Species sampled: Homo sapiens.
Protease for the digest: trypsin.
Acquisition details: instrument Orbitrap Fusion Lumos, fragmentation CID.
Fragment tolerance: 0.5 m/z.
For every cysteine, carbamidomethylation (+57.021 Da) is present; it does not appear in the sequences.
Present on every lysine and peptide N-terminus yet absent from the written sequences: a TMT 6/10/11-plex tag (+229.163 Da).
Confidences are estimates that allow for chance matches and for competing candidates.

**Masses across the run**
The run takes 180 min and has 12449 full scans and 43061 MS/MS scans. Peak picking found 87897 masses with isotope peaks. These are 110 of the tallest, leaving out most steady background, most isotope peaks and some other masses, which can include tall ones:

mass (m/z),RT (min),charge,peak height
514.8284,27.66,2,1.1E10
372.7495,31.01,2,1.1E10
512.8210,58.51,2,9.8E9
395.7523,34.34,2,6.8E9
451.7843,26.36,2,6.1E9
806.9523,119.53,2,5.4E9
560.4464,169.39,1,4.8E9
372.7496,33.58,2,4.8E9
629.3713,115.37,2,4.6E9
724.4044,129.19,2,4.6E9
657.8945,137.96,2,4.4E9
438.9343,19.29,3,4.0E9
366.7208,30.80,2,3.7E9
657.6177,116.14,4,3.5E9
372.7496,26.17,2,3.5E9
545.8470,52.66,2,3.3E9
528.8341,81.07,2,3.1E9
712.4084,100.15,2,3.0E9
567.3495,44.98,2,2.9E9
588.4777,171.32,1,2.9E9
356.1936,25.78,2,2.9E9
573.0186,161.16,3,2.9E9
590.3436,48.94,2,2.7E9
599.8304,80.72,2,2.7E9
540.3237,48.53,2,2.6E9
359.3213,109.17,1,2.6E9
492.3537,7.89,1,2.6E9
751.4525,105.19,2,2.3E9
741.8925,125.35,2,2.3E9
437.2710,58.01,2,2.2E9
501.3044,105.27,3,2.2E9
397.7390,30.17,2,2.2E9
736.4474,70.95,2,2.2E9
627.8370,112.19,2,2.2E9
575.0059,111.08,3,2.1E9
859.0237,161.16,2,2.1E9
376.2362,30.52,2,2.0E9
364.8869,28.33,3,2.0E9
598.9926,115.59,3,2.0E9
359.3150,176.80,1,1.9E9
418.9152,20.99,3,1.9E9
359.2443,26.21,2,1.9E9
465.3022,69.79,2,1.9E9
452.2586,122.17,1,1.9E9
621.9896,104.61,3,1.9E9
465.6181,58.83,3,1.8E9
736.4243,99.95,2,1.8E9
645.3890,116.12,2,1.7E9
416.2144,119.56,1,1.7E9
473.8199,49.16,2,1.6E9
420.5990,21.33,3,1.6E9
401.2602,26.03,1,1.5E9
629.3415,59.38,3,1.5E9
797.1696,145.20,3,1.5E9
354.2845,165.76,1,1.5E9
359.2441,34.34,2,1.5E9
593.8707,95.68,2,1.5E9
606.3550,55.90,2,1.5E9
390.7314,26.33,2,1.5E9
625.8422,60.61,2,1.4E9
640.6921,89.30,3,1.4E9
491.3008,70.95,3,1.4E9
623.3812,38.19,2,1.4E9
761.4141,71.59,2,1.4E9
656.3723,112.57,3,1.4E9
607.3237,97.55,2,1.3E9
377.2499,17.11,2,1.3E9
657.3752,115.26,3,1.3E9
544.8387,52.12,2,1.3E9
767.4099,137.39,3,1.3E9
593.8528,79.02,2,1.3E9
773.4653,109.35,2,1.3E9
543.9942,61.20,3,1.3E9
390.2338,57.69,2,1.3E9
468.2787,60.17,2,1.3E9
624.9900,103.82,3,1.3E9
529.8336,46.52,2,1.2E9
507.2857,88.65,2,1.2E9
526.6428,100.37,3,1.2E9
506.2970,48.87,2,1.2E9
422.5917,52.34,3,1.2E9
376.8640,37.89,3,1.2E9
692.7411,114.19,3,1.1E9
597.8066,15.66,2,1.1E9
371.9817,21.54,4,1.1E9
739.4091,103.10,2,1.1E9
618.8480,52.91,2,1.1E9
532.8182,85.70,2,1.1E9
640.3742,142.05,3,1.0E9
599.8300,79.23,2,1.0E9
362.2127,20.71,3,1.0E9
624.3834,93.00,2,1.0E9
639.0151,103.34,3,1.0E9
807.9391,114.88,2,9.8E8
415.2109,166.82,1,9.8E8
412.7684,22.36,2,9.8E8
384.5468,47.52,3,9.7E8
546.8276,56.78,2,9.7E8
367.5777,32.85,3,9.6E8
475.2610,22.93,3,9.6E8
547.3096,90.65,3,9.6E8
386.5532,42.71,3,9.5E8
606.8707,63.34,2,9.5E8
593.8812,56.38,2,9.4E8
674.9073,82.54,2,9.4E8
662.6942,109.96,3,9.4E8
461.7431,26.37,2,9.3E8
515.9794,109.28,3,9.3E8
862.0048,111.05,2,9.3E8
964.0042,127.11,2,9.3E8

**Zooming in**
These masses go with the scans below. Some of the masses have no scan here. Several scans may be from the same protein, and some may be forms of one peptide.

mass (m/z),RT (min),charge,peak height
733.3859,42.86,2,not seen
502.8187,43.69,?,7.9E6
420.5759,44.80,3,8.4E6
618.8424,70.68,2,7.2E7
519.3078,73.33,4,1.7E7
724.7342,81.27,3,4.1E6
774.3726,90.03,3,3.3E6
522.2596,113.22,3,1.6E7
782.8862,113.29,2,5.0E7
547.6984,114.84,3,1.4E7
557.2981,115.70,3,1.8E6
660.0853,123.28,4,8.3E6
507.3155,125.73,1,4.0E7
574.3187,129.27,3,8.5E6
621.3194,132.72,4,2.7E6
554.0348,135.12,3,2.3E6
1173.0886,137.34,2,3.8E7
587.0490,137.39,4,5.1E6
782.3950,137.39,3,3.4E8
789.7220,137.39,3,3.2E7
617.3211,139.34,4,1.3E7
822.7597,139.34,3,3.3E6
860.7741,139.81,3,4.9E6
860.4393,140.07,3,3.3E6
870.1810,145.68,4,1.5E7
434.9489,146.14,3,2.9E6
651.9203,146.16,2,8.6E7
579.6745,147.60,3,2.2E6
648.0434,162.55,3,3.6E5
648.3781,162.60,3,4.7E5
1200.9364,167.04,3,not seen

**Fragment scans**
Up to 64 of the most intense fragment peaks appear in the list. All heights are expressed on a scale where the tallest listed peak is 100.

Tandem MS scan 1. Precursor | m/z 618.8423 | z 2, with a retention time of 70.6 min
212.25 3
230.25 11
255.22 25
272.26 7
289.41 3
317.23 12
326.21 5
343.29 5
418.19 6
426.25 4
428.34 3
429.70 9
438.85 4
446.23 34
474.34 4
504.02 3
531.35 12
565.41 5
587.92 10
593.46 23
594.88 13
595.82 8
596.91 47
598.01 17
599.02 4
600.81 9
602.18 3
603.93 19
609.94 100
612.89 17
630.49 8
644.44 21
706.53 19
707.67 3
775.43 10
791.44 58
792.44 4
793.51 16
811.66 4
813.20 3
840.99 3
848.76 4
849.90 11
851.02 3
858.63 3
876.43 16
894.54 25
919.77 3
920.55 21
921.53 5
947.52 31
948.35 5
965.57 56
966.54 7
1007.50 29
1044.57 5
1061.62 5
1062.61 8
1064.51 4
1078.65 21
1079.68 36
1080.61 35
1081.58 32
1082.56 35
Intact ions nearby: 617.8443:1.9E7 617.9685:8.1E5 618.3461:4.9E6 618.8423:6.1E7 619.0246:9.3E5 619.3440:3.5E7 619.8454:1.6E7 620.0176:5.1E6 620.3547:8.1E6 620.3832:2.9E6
Peak assignments: y2-NH3 255.22, y2 272.26, a1 289.41, b1 317.23, y3-NH3 326.21, y3 343.29, y4-H2O 426.25, b2-H2O 428.34, b2 446.23, y5 531.35, a3 565.41, b3 593.46, parent-H2O 2+ 609.94, y6 644.44, b4 706.53, b4 M+1 707.67, b5-H2O 775.43, y7 791.44, y7 M+1 792.44, b5 793.51, b6 894.54, y8 920.55, y8 M+1 921.53, b7-H2O 947.52, b7-H2O M+1 948.35, b7 965.57, b7 M+1 966.54, b8-H2O 1044.57, b8 1062.61
First choice: SEFLSTAPR
ID confidence: very high
From: Origin recognition complex subunit 2 (ORC2, Q13416)

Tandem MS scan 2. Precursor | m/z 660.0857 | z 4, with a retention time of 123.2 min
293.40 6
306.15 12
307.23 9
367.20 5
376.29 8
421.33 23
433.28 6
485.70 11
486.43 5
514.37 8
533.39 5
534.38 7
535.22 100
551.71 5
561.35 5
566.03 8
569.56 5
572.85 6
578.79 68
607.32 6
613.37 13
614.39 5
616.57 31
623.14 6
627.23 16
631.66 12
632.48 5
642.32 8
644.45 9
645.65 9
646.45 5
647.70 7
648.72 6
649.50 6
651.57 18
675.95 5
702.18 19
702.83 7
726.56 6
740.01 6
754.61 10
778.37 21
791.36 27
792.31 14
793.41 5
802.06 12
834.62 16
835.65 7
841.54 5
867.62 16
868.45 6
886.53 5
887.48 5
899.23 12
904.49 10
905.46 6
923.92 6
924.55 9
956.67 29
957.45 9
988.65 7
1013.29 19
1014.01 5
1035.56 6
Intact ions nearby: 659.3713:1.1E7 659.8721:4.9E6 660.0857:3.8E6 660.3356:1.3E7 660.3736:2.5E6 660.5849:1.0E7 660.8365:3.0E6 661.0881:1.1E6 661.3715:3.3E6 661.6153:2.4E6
Peak assignments: y2 306.15, b1 367.20, b5 2+ or y3 421.33, b6 2+ 485.70, b2 514.37, y4 534.38, b9 3+ 535.22, b7 2+ 566.03, b10 3+ 578.79, b3 613.37, b3 M+1 614.39, b11 3+ 616.57, b13 3+ 702.18, b4 726.56, y10 2+ 754.61, b15 3+ 778.37, y6 791.36, y6 M+1 792.31, b9 2+ 802.06, y11 2+ 834.62, b5 841.54, b10 2+ 867.62, y7-H2O 886.53, y7-NH3 887.48, y12 2+ 899.23, y7 904.49, y7 M+1 905.46, b11 2+ 923.92, y13 2+ 956.67, b12 2+ 988.65, y14 2+ 1013.29, y8 1035.56
First choice: HFVLDECDKMLEQLDMR
ID confidence: very high
From: ATP-dependent RNA helicase DDX39A (DDX39A, O00148)

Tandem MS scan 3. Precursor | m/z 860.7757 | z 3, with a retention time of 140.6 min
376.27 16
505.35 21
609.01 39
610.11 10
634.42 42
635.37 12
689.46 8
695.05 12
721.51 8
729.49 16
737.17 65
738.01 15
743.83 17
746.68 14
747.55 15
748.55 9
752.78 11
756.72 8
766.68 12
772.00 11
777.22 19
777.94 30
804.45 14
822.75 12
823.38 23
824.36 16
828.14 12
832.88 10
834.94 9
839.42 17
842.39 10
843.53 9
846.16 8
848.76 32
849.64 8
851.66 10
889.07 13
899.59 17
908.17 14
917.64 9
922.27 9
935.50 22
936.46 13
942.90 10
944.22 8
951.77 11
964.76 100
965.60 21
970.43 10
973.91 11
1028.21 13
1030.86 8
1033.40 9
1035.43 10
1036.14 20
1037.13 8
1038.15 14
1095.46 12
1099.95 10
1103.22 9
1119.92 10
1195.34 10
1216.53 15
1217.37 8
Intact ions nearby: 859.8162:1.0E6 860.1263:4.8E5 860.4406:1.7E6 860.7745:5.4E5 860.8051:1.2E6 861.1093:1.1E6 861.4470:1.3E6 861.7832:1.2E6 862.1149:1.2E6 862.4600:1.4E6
Peak assignments: y1 376.27, y2 505.35, y3 or b3 634.42, y4-H2O 729.49, y4 747.55, y4 M+1 748.55, b11 2+ 766.68, b5 804.45, y5 848.76, y5 M+1 849.64, b14-H2O 2+ 908.17, y6 935.50, y6 M+1 936.46, b15-H2O 2+ or y15-H2O 2+ 964.76, b16 2+ or y16-H2O 2+ 1038.15
First choice: QEFAVAGYEFCISTLEEK picked at isotope +1
ID confidence: very high
From: Tetratricopeptide repeat protein 19, mitochondrial (TTC19, Q6DKK2)

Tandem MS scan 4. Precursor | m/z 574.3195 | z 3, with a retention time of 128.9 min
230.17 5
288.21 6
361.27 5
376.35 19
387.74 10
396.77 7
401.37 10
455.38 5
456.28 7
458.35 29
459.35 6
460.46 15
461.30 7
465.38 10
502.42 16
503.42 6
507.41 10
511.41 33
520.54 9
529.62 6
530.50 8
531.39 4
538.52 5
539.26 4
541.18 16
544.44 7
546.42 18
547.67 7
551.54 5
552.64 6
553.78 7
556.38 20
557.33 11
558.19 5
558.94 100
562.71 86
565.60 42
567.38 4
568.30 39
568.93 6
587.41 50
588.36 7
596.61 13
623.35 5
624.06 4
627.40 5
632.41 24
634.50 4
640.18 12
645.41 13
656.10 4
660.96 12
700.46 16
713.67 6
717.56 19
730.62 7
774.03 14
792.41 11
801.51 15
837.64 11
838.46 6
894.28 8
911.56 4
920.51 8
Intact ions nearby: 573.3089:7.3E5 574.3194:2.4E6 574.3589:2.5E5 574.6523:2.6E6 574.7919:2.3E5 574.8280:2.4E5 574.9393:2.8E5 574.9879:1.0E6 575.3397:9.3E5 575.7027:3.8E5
Peak assignments: y2 288.21, y3 or y7 2+ 401.37, y4 458.35, y4 M+1 459.35, y8 2+ 465.38, b7-H2O 2+ 502.42, b7 2+ 511.41, b3 544.44, b8-H2O 2+ 558.94, y5 587.41, y5 M+1 588.36, b9-H2O 2+ 623.35, b4-H2O 627.40, b9 2+ 632.41, b4 645.41, b10 2+ 660.96, y6 700.46, b11 2+ 717.56, b12 2+ 774.03, b5 792.41, y7 801.51, y8-H2O 911.56, b6 920.51
First choice: AQDTFQTIEGIIR
ID confidence: very high
From: Serine/threonine-protein kinase SMG1 (SMG1, Q96Q15)

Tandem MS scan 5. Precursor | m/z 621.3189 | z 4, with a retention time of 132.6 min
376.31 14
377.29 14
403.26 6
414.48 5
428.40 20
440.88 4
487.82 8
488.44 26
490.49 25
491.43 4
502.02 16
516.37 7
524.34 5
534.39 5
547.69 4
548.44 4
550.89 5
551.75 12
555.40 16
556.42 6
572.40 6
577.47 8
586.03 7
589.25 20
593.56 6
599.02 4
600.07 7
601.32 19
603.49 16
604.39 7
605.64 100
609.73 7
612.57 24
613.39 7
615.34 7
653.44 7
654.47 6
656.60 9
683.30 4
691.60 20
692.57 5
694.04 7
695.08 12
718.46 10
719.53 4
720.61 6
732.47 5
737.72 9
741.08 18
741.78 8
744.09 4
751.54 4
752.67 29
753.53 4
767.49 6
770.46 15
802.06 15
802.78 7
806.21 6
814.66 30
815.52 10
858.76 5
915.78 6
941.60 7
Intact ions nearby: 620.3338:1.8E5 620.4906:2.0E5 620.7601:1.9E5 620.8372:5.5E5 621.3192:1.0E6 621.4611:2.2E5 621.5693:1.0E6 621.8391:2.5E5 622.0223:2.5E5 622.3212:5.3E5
Peak assignments: y3 403.26, b5 2+ 428.40, b2 or y8 2+ 490.49, b6 2+ 502.02, y4 516.37, y15 3+ 589.25, b3-H2O 601.32, y10 2+ 605.64, y5 653.44, b15 3+ 656.60, y12 2+ 691.60, b10 2+ 695.08, b4 718.46, b4 M+1 719.53, y13 2+ 741.08, b11 2+ 752.67, y6 767.49, b18 3+ 770.46, b12 2+ 802.06, y14 2+ 814.66
First choice: M(ox)LEVHFVGDDDVLNHILDR
ID confidence: very high
From: Origin recognition complex subunit 2 (ORC2, Q13416)

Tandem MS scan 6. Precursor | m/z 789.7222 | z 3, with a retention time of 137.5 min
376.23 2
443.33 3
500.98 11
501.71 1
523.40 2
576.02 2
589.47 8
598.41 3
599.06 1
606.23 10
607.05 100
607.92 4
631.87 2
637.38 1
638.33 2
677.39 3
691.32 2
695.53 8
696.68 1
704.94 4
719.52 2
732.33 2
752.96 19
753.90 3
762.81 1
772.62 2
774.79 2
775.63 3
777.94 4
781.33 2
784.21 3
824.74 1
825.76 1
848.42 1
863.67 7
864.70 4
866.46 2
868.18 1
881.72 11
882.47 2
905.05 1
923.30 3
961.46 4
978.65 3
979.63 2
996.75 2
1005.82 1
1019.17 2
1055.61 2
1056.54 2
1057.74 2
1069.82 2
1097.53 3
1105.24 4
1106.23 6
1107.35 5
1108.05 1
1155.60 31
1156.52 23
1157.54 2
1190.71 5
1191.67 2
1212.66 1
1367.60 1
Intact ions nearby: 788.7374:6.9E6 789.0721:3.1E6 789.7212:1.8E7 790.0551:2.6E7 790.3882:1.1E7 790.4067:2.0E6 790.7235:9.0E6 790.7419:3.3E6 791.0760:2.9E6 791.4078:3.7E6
Peak assignments: y1 376.23, b3 606.23, y8 2+ 607.05, b10 2+ 695.53, b4 719.52, b11 2+ 752.96, y5 863.67, y5 M+1 864.70, y13 2+ 881.72, b14 2+ 923.30, y6 978.65, y6 M+1 979.63, y15 2+ 1019.17, b8 1155.60, b8 M+1 1156.52
First choice: TCDISFSDPDDLLNFK and a sodium ion in place of a proton (+21.982 Da), position not fixed by the fragments
ID confidence: high
From: NEDD8-conjugating enzyme Ubc12 (UBE2M, P61081)

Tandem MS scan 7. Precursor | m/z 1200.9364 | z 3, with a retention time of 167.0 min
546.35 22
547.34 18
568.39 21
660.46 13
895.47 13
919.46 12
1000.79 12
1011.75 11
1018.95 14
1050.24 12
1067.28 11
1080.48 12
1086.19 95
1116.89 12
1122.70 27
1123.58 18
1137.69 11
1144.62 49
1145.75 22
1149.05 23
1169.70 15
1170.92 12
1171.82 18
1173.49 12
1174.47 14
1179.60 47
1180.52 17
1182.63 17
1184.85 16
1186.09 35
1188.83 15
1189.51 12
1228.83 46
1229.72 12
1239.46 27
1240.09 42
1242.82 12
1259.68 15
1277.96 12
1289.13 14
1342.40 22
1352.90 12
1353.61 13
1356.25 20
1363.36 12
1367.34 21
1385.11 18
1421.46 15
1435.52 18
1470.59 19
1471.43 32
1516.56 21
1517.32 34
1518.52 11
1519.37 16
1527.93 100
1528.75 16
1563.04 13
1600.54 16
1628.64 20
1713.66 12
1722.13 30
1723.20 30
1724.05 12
Peak assignments: b6-H2O or y18-H2O 2+ 919.46, b8 1179.60, b8 M+1 1180.52, y10 1189.51, b24 2+ 1421.46, b29 2+ 1713.66
First choice: EGHVERLEEIYCSLLGPAAGRCGGDLVQER picked at isotope +1
ID confidence: very low
Also possible: QANRMSFGEIEEDAYQEDLGFSLGHLGK picked at isotope +1 [very low]
The fragments do not clearly separate these candidates.

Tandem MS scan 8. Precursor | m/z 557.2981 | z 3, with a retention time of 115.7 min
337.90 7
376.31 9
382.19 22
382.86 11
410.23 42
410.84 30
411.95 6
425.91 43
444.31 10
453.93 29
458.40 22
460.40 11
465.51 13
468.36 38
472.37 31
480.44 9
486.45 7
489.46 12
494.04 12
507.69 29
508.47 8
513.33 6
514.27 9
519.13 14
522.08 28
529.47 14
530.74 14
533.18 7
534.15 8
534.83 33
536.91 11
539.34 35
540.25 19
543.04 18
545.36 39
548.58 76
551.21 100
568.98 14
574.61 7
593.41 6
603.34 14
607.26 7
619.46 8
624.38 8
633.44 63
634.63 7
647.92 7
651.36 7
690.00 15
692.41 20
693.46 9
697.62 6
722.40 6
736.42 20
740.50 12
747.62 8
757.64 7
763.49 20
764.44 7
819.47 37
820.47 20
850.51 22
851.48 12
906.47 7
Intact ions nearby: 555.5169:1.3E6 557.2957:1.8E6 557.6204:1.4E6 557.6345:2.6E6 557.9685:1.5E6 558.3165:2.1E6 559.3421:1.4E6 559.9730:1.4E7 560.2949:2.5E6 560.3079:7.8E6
Peak assignments: none made
First choice: unassigned

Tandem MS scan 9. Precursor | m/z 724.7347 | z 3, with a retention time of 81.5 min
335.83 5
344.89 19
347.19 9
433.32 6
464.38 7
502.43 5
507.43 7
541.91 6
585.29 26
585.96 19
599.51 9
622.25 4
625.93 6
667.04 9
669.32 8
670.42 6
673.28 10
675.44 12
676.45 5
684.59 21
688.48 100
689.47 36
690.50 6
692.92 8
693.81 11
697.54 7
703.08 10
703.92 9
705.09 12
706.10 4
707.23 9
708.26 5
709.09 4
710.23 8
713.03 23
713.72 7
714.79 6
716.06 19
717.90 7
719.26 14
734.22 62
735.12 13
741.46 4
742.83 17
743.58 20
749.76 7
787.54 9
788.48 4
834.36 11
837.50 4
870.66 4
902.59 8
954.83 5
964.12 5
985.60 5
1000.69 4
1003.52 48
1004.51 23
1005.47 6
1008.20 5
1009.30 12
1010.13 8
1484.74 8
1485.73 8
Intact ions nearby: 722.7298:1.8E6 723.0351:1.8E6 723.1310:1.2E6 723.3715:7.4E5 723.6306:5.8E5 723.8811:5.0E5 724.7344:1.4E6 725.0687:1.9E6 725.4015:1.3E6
Peak assignments: y5 2+ 344.89, y2 433.32, b9-H2O 2+ 541.91, y10 2+ 585.29, b10 2+ 599.51, b12-H2O 2+ or y12-H2O 2+ 684.59, y5 688.48, y5 M+1 689.47, y12 2+ or b12 2+ 693.81, b13-H2O 2+ 734.22, b13 2+ 742.83, y6 or b6 787.54, b7 902.59, b8-H2O 985.60, b8 1003.52, b8 M+1 1004.51, b13 1484.74, b13 M+1 1485.73
First choice: NLATSADTPPSTVPGTGK
ID confidence: high
From: Serine/threonine-protein kinase SMG1 (SMG1, Q96Q15)

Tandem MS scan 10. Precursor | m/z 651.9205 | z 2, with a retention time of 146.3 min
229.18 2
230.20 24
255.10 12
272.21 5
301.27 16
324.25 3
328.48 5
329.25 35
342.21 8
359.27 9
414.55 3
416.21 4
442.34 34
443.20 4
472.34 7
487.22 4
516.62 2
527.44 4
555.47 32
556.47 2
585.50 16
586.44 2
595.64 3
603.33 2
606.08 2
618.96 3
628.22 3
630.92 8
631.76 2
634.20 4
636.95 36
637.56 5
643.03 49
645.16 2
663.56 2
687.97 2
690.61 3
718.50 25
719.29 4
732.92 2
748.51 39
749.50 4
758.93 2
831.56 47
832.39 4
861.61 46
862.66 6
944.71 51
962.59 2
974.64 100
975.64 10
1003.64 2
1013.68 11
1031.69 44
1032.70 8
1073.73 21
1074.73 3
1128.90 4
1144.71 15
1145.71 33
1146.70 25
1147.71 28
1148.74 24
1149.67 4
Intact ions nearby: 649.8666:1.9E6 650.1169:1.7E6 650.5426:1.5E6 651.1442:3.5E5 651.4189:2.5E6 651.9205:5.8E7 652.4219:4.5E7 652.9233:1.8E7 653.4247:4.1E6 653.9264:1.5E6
Peak assignments: y2-NH3 255.10, y2 272.21, a1 301.27, b1 329.25, y3-NH3 342.21, y3 359.27, b2 442.34, b2 M+1 443.20, y4 472.34, a3 527.44, b3 555.47, b3 M+1 556.47, y5 585.50, y5 M+1 586.44, parent-H2O 2+ 643.03, a4 690.61, b4 718.50, y6 748.51, y6 M+1 749.50, b5 831.56, b5 M+1 832.39, y7 861.61, y7 M+1 862.66, b6 944.71, y8 974.64, y8 M+1 975.64, b7-H2O 1013.68, b7 1031.69, b7 M+1 1032.70, b8 1128.90
First choice: VLLYLLSPR
ID confidence: very high
From: Pumilio homolog 3 (PUM3, Q15397)

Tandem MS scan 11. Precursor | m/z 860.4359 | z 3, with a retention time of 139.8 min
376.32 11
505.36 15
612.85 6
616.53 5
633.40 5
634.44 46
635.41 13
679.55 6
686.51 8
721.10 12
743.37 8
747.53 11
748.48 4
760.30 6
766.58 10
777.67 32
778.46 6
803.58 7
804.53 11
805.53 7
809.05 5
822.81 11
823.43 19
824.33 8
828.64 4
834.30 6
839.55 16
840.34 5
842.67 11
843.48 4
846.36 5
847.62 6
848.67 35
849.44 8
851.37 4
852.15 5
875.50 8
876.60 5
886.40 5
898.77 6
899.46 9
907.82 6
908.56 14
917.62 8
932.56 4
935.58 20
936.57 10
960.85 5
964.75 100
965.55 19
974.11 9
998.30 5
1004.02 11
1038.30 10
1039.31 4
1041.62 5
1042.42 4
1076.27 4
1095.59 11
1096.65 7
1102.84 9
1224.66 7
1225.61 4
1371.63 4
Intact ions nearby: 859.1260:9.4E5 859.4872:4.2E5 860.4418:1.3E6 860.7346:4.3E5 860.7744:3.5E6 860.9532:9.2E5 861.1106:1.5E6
Peak assignments: y1 376.32, y2 505.36, b9 2+ 612.85, y3 or b3 634.44, b10 2+ 686.51, y10 2+ 743.37, y4 747.53, y4 M+1 748.48, b11 2+ 766.58, b5 804.53, b5 M+1 805.53, b12 2+ 822.81, y5 848.67, b6 875.50, b6 M+1 876.60, y6-H2O 917.62, b7 932.56, y6 935.58, y6 M+1 936.57, b15-H2O 2+ or y15-H2O 2+ 964.75, b16 2+ or y16-H2O 2+ 1038.30, b8 1095.59, b8 M+1 1096.65, b17 2+ or y17-H2O 2+ 1102.84, b9 1224.66, b9 M+1 1225.61, b10 1371.63
First choice: QEFAVAGYEFCISTLEEK
ID confidence: high
From: Tetratricopeptide repeat protein 19, mitochondrial (TTC19, Q6DKK2)

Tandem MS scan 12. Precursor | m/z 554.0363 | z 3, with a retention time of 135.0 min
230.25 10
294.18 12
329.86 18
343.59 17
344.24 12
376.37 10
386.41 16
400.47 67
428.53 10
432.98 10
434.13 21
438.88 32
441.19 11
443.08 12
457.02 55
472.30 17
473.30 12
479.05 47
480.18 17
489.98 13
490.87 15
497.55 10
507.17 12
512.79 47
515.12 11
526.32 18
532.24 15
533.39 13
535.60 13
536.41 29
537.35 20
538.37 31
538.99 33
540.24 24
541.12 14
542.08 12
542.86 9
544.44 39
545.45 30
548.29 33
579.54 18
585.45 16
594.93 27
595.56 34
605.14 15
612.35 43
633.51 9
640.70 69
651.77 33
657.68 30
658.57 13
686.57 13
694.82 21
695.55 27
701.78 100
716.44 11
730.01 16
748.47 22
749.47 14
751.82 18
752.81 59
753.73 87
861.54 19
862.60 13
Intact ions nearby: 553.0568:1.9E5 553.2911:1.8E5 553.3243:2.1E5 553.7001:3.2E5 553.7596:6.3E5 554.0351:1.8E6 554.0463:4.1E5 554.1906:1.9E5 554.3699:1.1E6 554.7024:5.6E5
Compared with scan 10, this peptide measures about 357.26 Da heavier. Shared peaks include that scan's y4, y5, y6 and y7. Shifted by that mass: scan 10's b1 to 686.57 (b2 here).
Peak assignments: b1 2+ 294.18, b3 2+ 400.47, b4 2+ 457.02, y4 472.30, b5 2+ 538.37, parent-H2O 3+ 548.29, y5 585.45, b6 2+ 594.93, b7 2+ 651.77, b2 686.57, y6 748.47, y7 861.54, y7 M+1 862.60
First choice: KVLLYLLSPR
ID confidence: very high
From: Pumilio homolog 3 (PUM3, Q15397)

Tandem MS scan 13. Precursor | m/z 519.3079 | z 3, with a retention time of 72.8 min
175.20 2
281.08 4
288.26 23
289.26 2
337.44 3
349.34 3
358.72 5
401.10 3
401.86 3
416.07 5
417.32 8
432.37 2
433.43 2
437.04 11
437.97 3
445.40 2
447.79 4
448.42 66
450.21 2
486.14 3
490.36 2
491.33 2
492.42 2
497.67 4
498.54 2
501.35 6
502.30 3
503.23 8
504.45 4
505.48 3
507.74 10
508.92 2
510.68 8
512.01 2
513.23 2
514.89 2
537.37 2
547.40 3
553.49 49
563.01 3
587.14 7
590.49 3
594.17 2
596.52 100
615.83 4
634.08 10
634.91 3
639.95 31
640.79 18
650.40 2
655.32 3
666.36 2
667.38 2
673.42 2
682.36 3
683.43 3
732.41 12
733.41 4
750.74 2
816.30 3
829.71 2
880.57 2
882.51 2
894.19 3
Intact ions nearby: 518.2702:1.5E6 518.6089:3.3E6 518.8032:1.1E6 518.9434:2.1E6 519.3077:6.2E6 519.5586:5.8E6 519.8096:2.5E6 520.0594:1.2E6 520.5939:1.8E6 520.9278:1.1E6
Peak assignments: none made
First choice: none found

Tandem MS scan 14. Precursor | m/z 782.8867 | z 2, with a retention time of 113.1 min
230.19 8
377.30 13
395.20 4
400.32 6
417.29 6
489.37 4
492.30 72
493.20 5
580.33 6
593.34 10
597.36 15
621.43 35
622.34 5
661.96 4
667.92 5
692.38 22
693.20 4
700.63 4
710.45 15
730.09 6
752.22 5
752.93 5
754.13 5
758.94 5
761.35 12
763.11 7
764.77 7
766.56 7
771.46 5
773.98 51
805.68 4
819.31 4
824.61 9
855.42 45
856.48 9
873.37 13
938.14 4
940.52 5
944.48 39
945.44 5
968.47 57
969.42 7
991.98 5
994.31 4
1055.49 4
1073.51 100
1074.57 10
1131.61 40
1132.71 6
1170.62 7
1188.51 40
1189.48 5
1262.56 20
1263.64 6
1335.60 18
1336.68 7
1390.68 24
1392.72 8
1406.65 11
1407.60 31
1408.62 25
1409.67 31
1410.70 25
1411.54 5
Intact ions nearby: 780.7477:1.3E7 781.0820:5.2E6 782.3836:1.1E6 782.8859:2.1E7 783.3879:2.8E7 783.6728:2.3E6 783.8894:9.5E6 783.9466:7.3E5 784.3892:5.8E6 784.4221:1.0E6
Peak assignments: b1 377.30, y3-NH3 417.29, b2 492.30, b2 M+1 493.20, y4-NH3 580.33, a3 593.34, y4 597.36, b3 621.43, b3 M+1 622.34, b4 692.38, b4 M+1 693.20, y5 710.45, parent-H2O 2+ 773.98, b5 855.42, b5 M+1 856.48, y6 873.37, a6 940.52, y7 944.48, y7 M+1 945.44, b6 968.47, b6 M+1 969.42, y8-H2O 1055.49, y8 1073.51, y8 M+1 1074.57, b7 1131.61, b7 M+1 1132.71, y9-H2O 1170.62, y9 1188.51, y9 M+1 1189.48, b8 1262.56, b8 M+1 1263.64, b9 1390.68
First choice: FDEAYIYMQR
ID confidence: very high
From: Tetratricopeptide repeat protein 19, mitochondrial (TTC19, Q6DKK2)

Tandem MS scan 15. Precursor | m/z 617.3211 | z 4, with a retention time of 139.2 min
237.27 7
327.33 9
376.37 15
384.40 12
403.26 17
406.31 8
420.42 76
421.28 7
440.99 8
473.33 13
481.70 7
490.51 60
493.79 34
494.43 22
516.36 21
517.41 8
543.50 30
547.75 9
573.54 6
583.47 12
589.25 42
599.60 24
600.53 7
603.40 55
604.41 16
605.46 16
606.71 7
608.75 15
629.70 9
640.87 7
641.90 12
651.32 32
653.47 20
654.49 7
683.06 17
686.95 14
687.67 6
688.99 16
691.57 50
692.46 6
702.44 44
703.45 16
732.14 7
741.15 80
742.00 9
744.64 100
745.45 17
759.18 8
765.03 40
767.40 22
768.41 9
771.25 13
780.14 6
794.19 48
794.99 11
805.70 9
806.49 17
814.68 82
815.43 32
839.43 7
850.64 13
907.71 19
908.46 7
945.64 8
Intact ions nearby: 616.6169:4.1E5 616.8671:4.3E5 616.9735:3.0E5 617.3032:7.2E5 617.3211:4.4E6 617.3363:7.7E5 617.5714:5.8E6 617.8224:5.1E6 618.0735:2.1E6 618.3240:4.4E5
Relative to scan 5, this peptide measures about 15.99 Da lighter. Shared peaks include scan 5's y3, y4, y5, y6, y12 2+, y13 2+, y14 2+ and y15 3+. Moved by the same mass, divided by the ion's charge: scan 5's b4 to 702.44, b5 2+ to 420.42, b6 2+ to 493.79, b10 2+ to 686.95, b11 2+ to 744.64.
Peak assignments: y5 2+ 327.33, y6 2+ 384.40, y3 403.26, b5 2+ 420.42, y7 2+ 440.99, y8 2+ 490.51, b6 2+ 493.79, y4 516.36, y4 M+1 517.41, b7 2+ or y14 3+ 543.50, y9 2+ 547.75, y15 3+ 589.25, b3 603.40, b3 M+1 604.41, b9 2+ 629.70, b15 3+ 651.32, y5 653.47, y5 M+1 654.49, b10 2+ 686.95, b16 3+ 688.99, y12 2+ 691.57, b4 702.44, b4 M+1 703.45, y13 2+ 741.15, b11 2+ 744.64, b18 3+ 765.03, y6 767.40, y6 M+1 768.41, b12 2+ 794.19, y14 2+ 814.68, b5 839.43, b13 2+ 850.64, b14 2+ 907.71
First choice: MLEVHFVGDDDVLNHILDR
ID confidence: very high
From: Origin recognition complex subunit 2 (ORC2, Q13416)

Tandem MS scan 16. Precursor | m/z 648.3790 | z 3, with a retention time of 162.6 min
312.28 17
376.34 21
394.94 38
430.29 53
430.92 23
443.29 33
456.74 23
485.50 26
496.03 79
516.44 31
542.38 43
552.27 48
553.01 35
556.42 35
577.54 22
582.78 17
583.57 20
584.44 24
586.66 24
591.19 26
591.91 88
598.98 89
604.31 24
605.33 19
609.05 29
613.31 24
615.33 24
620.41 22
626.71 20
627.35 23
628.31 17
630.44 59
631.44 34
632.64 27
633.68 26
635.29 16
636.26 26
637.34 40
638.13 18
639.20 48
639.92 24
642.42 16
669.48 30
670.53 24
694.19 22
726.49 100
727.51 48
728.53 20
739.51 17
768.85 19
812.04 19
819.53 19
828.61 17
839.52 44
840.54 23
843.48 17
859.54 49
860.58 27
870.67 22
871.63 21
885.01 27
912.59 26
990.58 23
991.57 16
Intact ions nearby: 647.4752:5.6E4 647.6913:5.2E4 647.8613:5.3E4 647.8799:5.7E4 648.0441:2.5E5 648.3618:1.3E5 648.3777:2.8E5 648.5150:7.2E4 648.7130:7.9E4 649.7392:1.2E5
Peak assignments: b2 430.29, y3 443.29, b8 2+ 496.03, y9 2+ 542.38, b9 2+ 552.27, y4 556.42, b10 2+ 609.05, b11 2+ 637.34, parent-H2O 3+ 642.42, y5 669.48, b12 2+ 694.19, y6 726.49, y6 M+1 727.51, y7 839.52, y7 M+1 840.54, b7 859.54, b7 M+1 860.58, b8 990.58, b8 M+1 991.57
First choice: LSSSLAAMLIGILHMR picked at isotope +1
ID confidence: very high
From: Testis-expressed protein 10 (TEX10, Q9NXF1)

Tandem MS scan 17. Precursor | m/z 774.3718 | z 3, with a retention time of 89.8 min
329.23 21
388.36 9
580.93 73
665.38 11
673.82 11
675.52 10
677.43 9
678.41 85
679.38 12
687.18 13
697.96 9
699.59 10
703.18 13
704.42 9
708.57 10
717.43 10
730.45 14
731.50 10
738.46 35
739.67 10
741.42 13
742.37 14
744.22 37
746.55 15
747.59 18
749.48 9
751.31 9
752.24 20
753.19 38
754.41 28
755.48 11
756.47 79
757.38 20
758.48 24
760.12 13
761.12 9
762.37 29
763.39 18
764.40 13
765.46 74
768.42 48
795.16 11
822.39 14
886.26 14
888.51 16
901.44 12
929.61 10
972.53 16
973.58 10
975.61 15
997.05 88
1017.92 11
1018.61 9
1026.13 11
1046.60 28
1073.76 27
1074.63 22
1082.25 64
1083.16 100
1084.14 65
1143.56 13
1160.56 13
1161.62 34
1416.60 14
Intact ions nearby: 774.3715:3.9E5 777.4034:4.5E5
Peak assignments: y3 329.23, y11 2+ 580.93, y13 2+ 673.82, b5 678.41, b5 M+1 679.38, y14-H2O 2+ 708.57, y14 2+ 717.43, y6-NH3 741.42, y6 758.48, parent-H2O 3+ 768.42, y16 2+ 822.39, b7 888.51, y7-NH3 901.44, y8-NH3 972.53, y8-NH3 M+1 973.58, b8 975.61, b18 2+ 997.05, y20 2+ 1017.92, y9 1046.60, y11-NH3 or b10-H2O 1143.56, y11 1160.56, b10 1161.62
First choice: GGGYNPLSGEGGGACSWRPGR
ID confidence: high
From: Selenoprotein S (SELENOS, Q9BQE4)

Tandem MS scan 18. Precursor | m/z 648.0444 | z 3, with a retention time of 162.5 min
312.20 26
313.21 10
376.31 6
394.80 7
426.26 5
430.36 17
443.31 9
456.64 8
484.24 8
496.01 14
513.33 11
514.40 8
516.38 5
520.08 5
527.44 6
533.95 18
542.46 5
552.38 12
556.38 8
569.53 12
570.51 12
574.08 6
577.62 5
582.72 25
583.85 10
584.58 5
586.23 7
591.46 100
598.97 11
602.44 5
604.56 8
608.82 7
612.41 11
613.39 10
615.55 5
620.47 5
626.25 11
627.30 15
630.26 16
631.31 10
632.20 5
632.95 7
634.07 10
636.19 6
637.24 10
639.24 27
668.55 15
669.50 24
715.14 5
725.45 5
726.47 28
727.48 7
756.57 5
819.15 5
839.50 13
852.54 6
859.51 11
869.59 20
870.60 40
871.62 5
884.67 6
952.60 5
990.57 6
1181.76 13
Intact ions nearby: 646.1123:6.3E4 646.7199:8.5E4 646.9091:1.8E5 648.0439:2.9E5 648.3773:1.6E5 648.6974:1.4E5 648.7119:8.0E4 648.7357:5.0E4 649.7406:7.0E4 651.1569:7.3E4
Peak assignments: y3-NH3 426.26, b2 430.36, y3 443.31, b8 2+ 496.01, y9 2+ 542.46, b9 2+ 552.38, y4 556.38, b10 2+ 608.82, y5 669.50, y6 726.47, y6 M+1 727.48, b14 2+ 819.15, y7 839.50, b7 859.51, b15 2+ 884.67, y8 952.60, b8 990.57
First choice: LSSSLAAMLIGILHMR
ID confidence: very high
From: Testis-expressed protein 10 (TEX10, Q9NXF1)

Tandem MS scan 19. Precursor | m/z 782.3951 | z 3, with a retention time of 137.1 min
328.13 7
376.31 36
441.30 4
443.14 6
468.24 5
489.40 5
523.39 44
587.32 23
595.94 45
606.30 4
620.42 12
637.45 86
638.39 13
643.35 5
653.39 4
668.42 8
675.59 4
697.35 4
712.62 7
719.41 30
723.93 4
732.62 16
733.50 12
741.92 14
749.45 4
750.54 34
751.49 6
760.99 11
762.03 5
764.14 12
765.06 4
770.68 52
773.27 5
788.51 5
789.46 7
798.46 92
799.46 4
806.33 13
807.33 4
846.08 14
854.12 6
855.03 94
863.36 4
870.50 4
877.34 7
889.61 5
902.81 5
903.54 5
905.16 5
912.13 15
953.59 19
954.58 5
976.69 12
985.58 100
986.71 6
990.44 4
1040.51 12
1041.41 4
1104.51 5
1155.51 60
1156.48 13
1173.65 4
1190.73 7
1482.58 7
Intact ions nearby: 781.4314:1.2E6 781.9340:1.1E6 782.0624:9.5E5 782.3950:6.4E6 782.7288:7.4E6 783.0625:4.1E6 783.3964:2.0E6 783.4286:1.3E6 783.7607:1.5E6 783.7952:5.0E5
Against scan 6, the neutral mass is about 21.98 Da lighter. The peaks in common include scan 6's b3, b4, b8 and y1. Shifted by that mass, divided by the ion's charge: that scan's b11 2+ to 741.92, b14 2+ to 912.13, y8 2+ to 595.94, y13 2+ to 870.50.
Peak assignments: y1 376.31, y2 523.39, y8-NH3 2+ or y8-H2O 2+ 587.32, y8 2+ 595.94, b3 606.30, y3-NH3 620.42, y3 637.45, y3 M+1 638.39, y9 2+ 653.39, b4 719.41, b11 2+ 741.92, y4 750.54, y4 M+1 751.49, y11 2+ 770.68, b5-H2O 788.51, b12 2+ 798.46, b5 806.33, b5 M+1 807.33, b13-H2O 2+ 846.08, b13 2+ 855.03, y13 2+ 870.50, b14 2+ 912.13, b6 953.59, b6 M+1 954.58, b15-H2O 2+ 976.69, b15 2+ 985.58, b7 1040.51, b7 M+1 1041.41, b8 1155.51, b8 M+1 1156.48, y8-NH3 1173.65, y8 1190.73, b11 1482.58
First choice: TCDISFSDPDDLLNFK
ID confidence: very high
From: NEDD8-conjugating enzyme Ubc12 (UBE2M, P61081)

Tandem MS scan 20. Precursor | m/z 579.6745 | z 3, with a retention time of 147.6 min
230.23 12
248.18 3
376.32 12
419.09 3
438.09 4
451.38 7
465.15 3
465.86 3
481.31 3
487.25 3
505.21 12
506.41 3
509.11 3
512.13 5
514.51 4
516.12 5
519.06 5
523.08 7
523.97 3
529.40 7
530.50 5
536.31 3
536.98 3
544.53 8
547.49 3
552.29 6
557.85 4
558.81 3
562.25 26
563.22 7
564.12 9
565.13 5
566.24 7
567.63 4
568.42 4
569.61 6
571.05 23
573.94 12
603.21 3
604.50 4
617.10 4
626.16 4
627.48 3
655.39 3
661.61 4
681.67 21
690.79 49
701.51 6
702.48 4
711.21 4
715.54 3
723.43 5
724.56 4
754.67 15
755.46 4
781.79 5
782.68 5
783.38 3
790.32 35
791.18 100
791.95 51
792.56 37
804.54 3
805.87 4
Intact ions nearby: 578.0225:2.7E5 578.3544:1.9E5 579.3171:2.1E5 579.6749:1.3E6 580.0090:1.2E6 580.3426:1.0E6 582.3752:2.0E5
Peak assignments: y1 376.32, b3 529.40, parent-H2O 3+ 573.94, b9 2+ 681.67, b4 715.54, y4 723.43
First choice: SVLWWLPVEK with a sodium ion in place of a proton (+21.982 Da) (unlocalised)
ID confidence: low
From: Inactive C-alpha-formylglycine-generating enzyme 2 (SUMF2, Q8NBJ7), if the peptide is right

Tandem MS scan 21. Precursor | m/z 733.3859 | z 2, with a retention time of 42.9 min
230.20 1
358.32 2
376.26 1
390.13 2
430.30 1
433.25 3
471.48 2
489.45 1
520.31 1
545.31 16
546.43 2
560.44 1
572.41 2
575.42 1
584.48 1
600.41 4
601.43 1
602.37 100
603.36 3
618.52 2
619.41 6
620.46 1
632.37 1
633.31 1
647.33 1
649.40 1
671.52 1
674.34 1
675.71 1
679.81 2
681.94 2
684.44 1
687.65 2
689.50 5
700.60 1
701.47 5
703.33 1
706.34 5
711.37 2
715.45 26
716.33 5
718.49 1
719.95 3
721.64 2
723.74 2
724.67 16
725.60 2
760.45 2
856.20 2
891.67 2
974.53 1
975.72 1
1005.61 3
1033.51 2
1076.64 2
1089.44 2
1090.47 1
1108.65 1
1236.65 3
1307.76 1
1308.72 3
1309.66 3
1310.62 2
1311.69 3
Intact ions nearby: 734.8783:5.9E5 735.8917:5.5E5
Peak assignments: y4-NH3 689.50, y4 706.34, parent-H2O 2+ 724.67, y6 891.67, b7 1033.51, y8 1076.64
First choice: CANGQCIGK
ID confidence: high
From: Low-density lipoprotein receptor-related protein 6 (LRP6, O75581)

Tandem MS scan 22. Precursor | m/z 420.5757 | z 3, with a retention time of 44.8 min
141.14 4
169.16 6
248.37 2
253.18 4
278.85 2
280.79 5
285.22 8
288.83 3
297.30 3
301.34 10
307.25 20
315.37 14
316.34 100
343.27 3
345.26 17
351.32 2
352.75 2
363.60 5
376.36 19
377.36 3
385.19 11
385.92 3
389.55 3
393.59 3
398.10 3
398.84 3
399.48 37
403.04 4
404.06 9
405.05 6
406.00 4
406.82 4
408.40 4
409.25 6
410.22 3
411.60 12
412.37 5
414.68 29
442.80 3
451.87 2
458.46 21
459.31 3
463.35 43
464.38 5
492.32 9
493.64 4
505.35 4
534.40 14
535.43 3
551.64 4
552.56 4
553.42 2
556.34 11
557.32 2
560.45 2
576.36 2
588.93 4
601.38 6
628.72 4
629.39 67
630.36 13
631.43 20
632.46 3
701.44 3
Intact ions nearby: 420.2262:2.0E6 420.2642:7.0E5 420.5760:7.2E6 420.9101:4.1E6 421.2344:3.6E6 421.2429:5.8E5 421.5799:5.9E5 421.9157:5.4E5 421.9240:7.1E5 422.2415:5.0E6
Peak assignments: y4-H2O 2+ 307.25, b3 2+ 315.37, y4 2+ 316.34, b1 345.26, y1 376.36, y1 M+1 377.36, y5 2+ 385.19, b5 2+ 399.48, parent-H2O 3+ 414.68, b6 2+ 442.80, y6 2+ 458.46, y2 463.35, b2 492.32, y3 534.40, y3 M+1 535.43, a3 601.38, b3 629.39, b3 M+1 630.36, y4 631.43, y4 M+1 632.46
First choice: DFHPASK
ID confidence: very high
From: Corepressor interacting with RBPJ 1 (CIR1, Q86X95)

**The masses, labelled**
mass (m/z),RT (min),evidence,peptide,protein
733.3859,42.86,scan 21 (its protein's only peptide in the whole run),CANGQCIGK,LRP6 (rests on one peptide)
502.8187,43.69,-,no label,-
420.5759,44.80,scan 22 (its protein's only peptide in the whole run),DFHPASK,CIR1 (rests on one peptide)
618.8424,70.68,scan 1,SEFLSTAPR,ORC2
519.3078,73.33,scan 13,no label,-
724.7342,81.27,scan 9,NLATSADTPPSTVPGTGK,SMG1
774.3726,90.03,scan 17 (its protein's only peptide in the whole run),GGGYNPLSGEGGGACSWRPGR,SELENOS (rests on one peptide)
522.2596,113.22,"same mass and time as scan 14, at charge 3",FDEAYIYMQR,TTC19
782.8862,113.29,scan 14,FDEAYIYMQR,TTC19
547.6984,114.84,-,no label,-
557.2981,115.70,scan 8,no label,-
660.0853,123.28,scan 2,HFVLDECDKMLEQLDMR,DDX39A
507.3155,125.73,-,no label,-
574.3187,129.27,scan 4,AQDTFQTIEGIIR,SMG1
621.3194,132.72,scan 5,M(ox)LEVHFVGDDDVLNHILDR,ORC2
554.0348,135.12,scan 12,KVLLYLLSPR,PUM3
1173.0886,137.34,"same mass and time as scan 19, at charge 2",TCDISFSDPDDLLNFK,UBE2M
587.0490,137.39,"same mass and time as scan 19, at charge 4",TCDISFSDPDDLLNFK,UBE2M
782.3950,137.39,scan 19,TCDISFSDPDDLLNFK,UBE2M
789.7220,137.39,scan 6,"TCDISFSDPDDLLNFK and a sodium ion in place of a proton (+21.982 Da), position not fixed by the fragments",UBE2M
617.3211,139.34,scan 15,MLEVHFVGDDDVLNHILDR,ORC2
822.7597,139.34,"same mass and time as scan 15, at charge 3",MLEVHFVGDDDVLNHILDR,ORC2
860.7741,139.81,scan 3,QEFAVAGYEFCISTLEEK picked at isotope +1,TTC19
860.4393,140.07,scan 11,QEFAVAGYEFCISTLEEK,TTC19
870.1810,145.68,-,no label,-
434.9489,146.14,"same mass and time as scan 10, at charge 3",VLLYLLSPR,PUM3
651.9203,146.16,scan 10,VLLYLLSPR,PUM3
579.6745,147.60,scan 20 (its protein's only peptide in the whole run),SVLWWLPVEK + a sodium ion in place of a proton (+21.982 Da) (site open) (only a guess),"SUMF2, if the peptide is right (rests on one peptide)"
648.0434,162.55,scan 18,LSSSLAAMLIGILHMR,TEX10
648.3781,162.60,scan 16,LSSSLAAMLIGILHMR picked at isotope +1,TEX10
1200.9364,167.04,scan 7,EGHVERLEEIYCSLLGPAAGRCGGDLVQER picked at isotope +1 (only a guess),-

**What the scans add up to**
- Scans 1, 5 and 15: 2 peptides of Origin recognition complex subunit 2 (ORC2, Q13416). These scans cover residues 11-29 and 156-164 of its 577 residues.
- Scans 3, 11 and 14: 2 peptides of Tetratricopeptide repeat protein 19, mitochondrial (TTC19, Q6DKK2). These scans cover residues 195-212 and 295-304 of its 380 residues.
- Scans 4 and 9: 2 peptides of Serine/threonine-protein kinase SMG1 (SMG1, Q96Q15). These scans cover residues 936-948 and 3566-3583 of its 3661 residues.
- Scans 10 and 12: 2 peptides of Pumilio homolog 3 (PUM3, Q15397). These scans cover residues 440-449 of its 648 residues.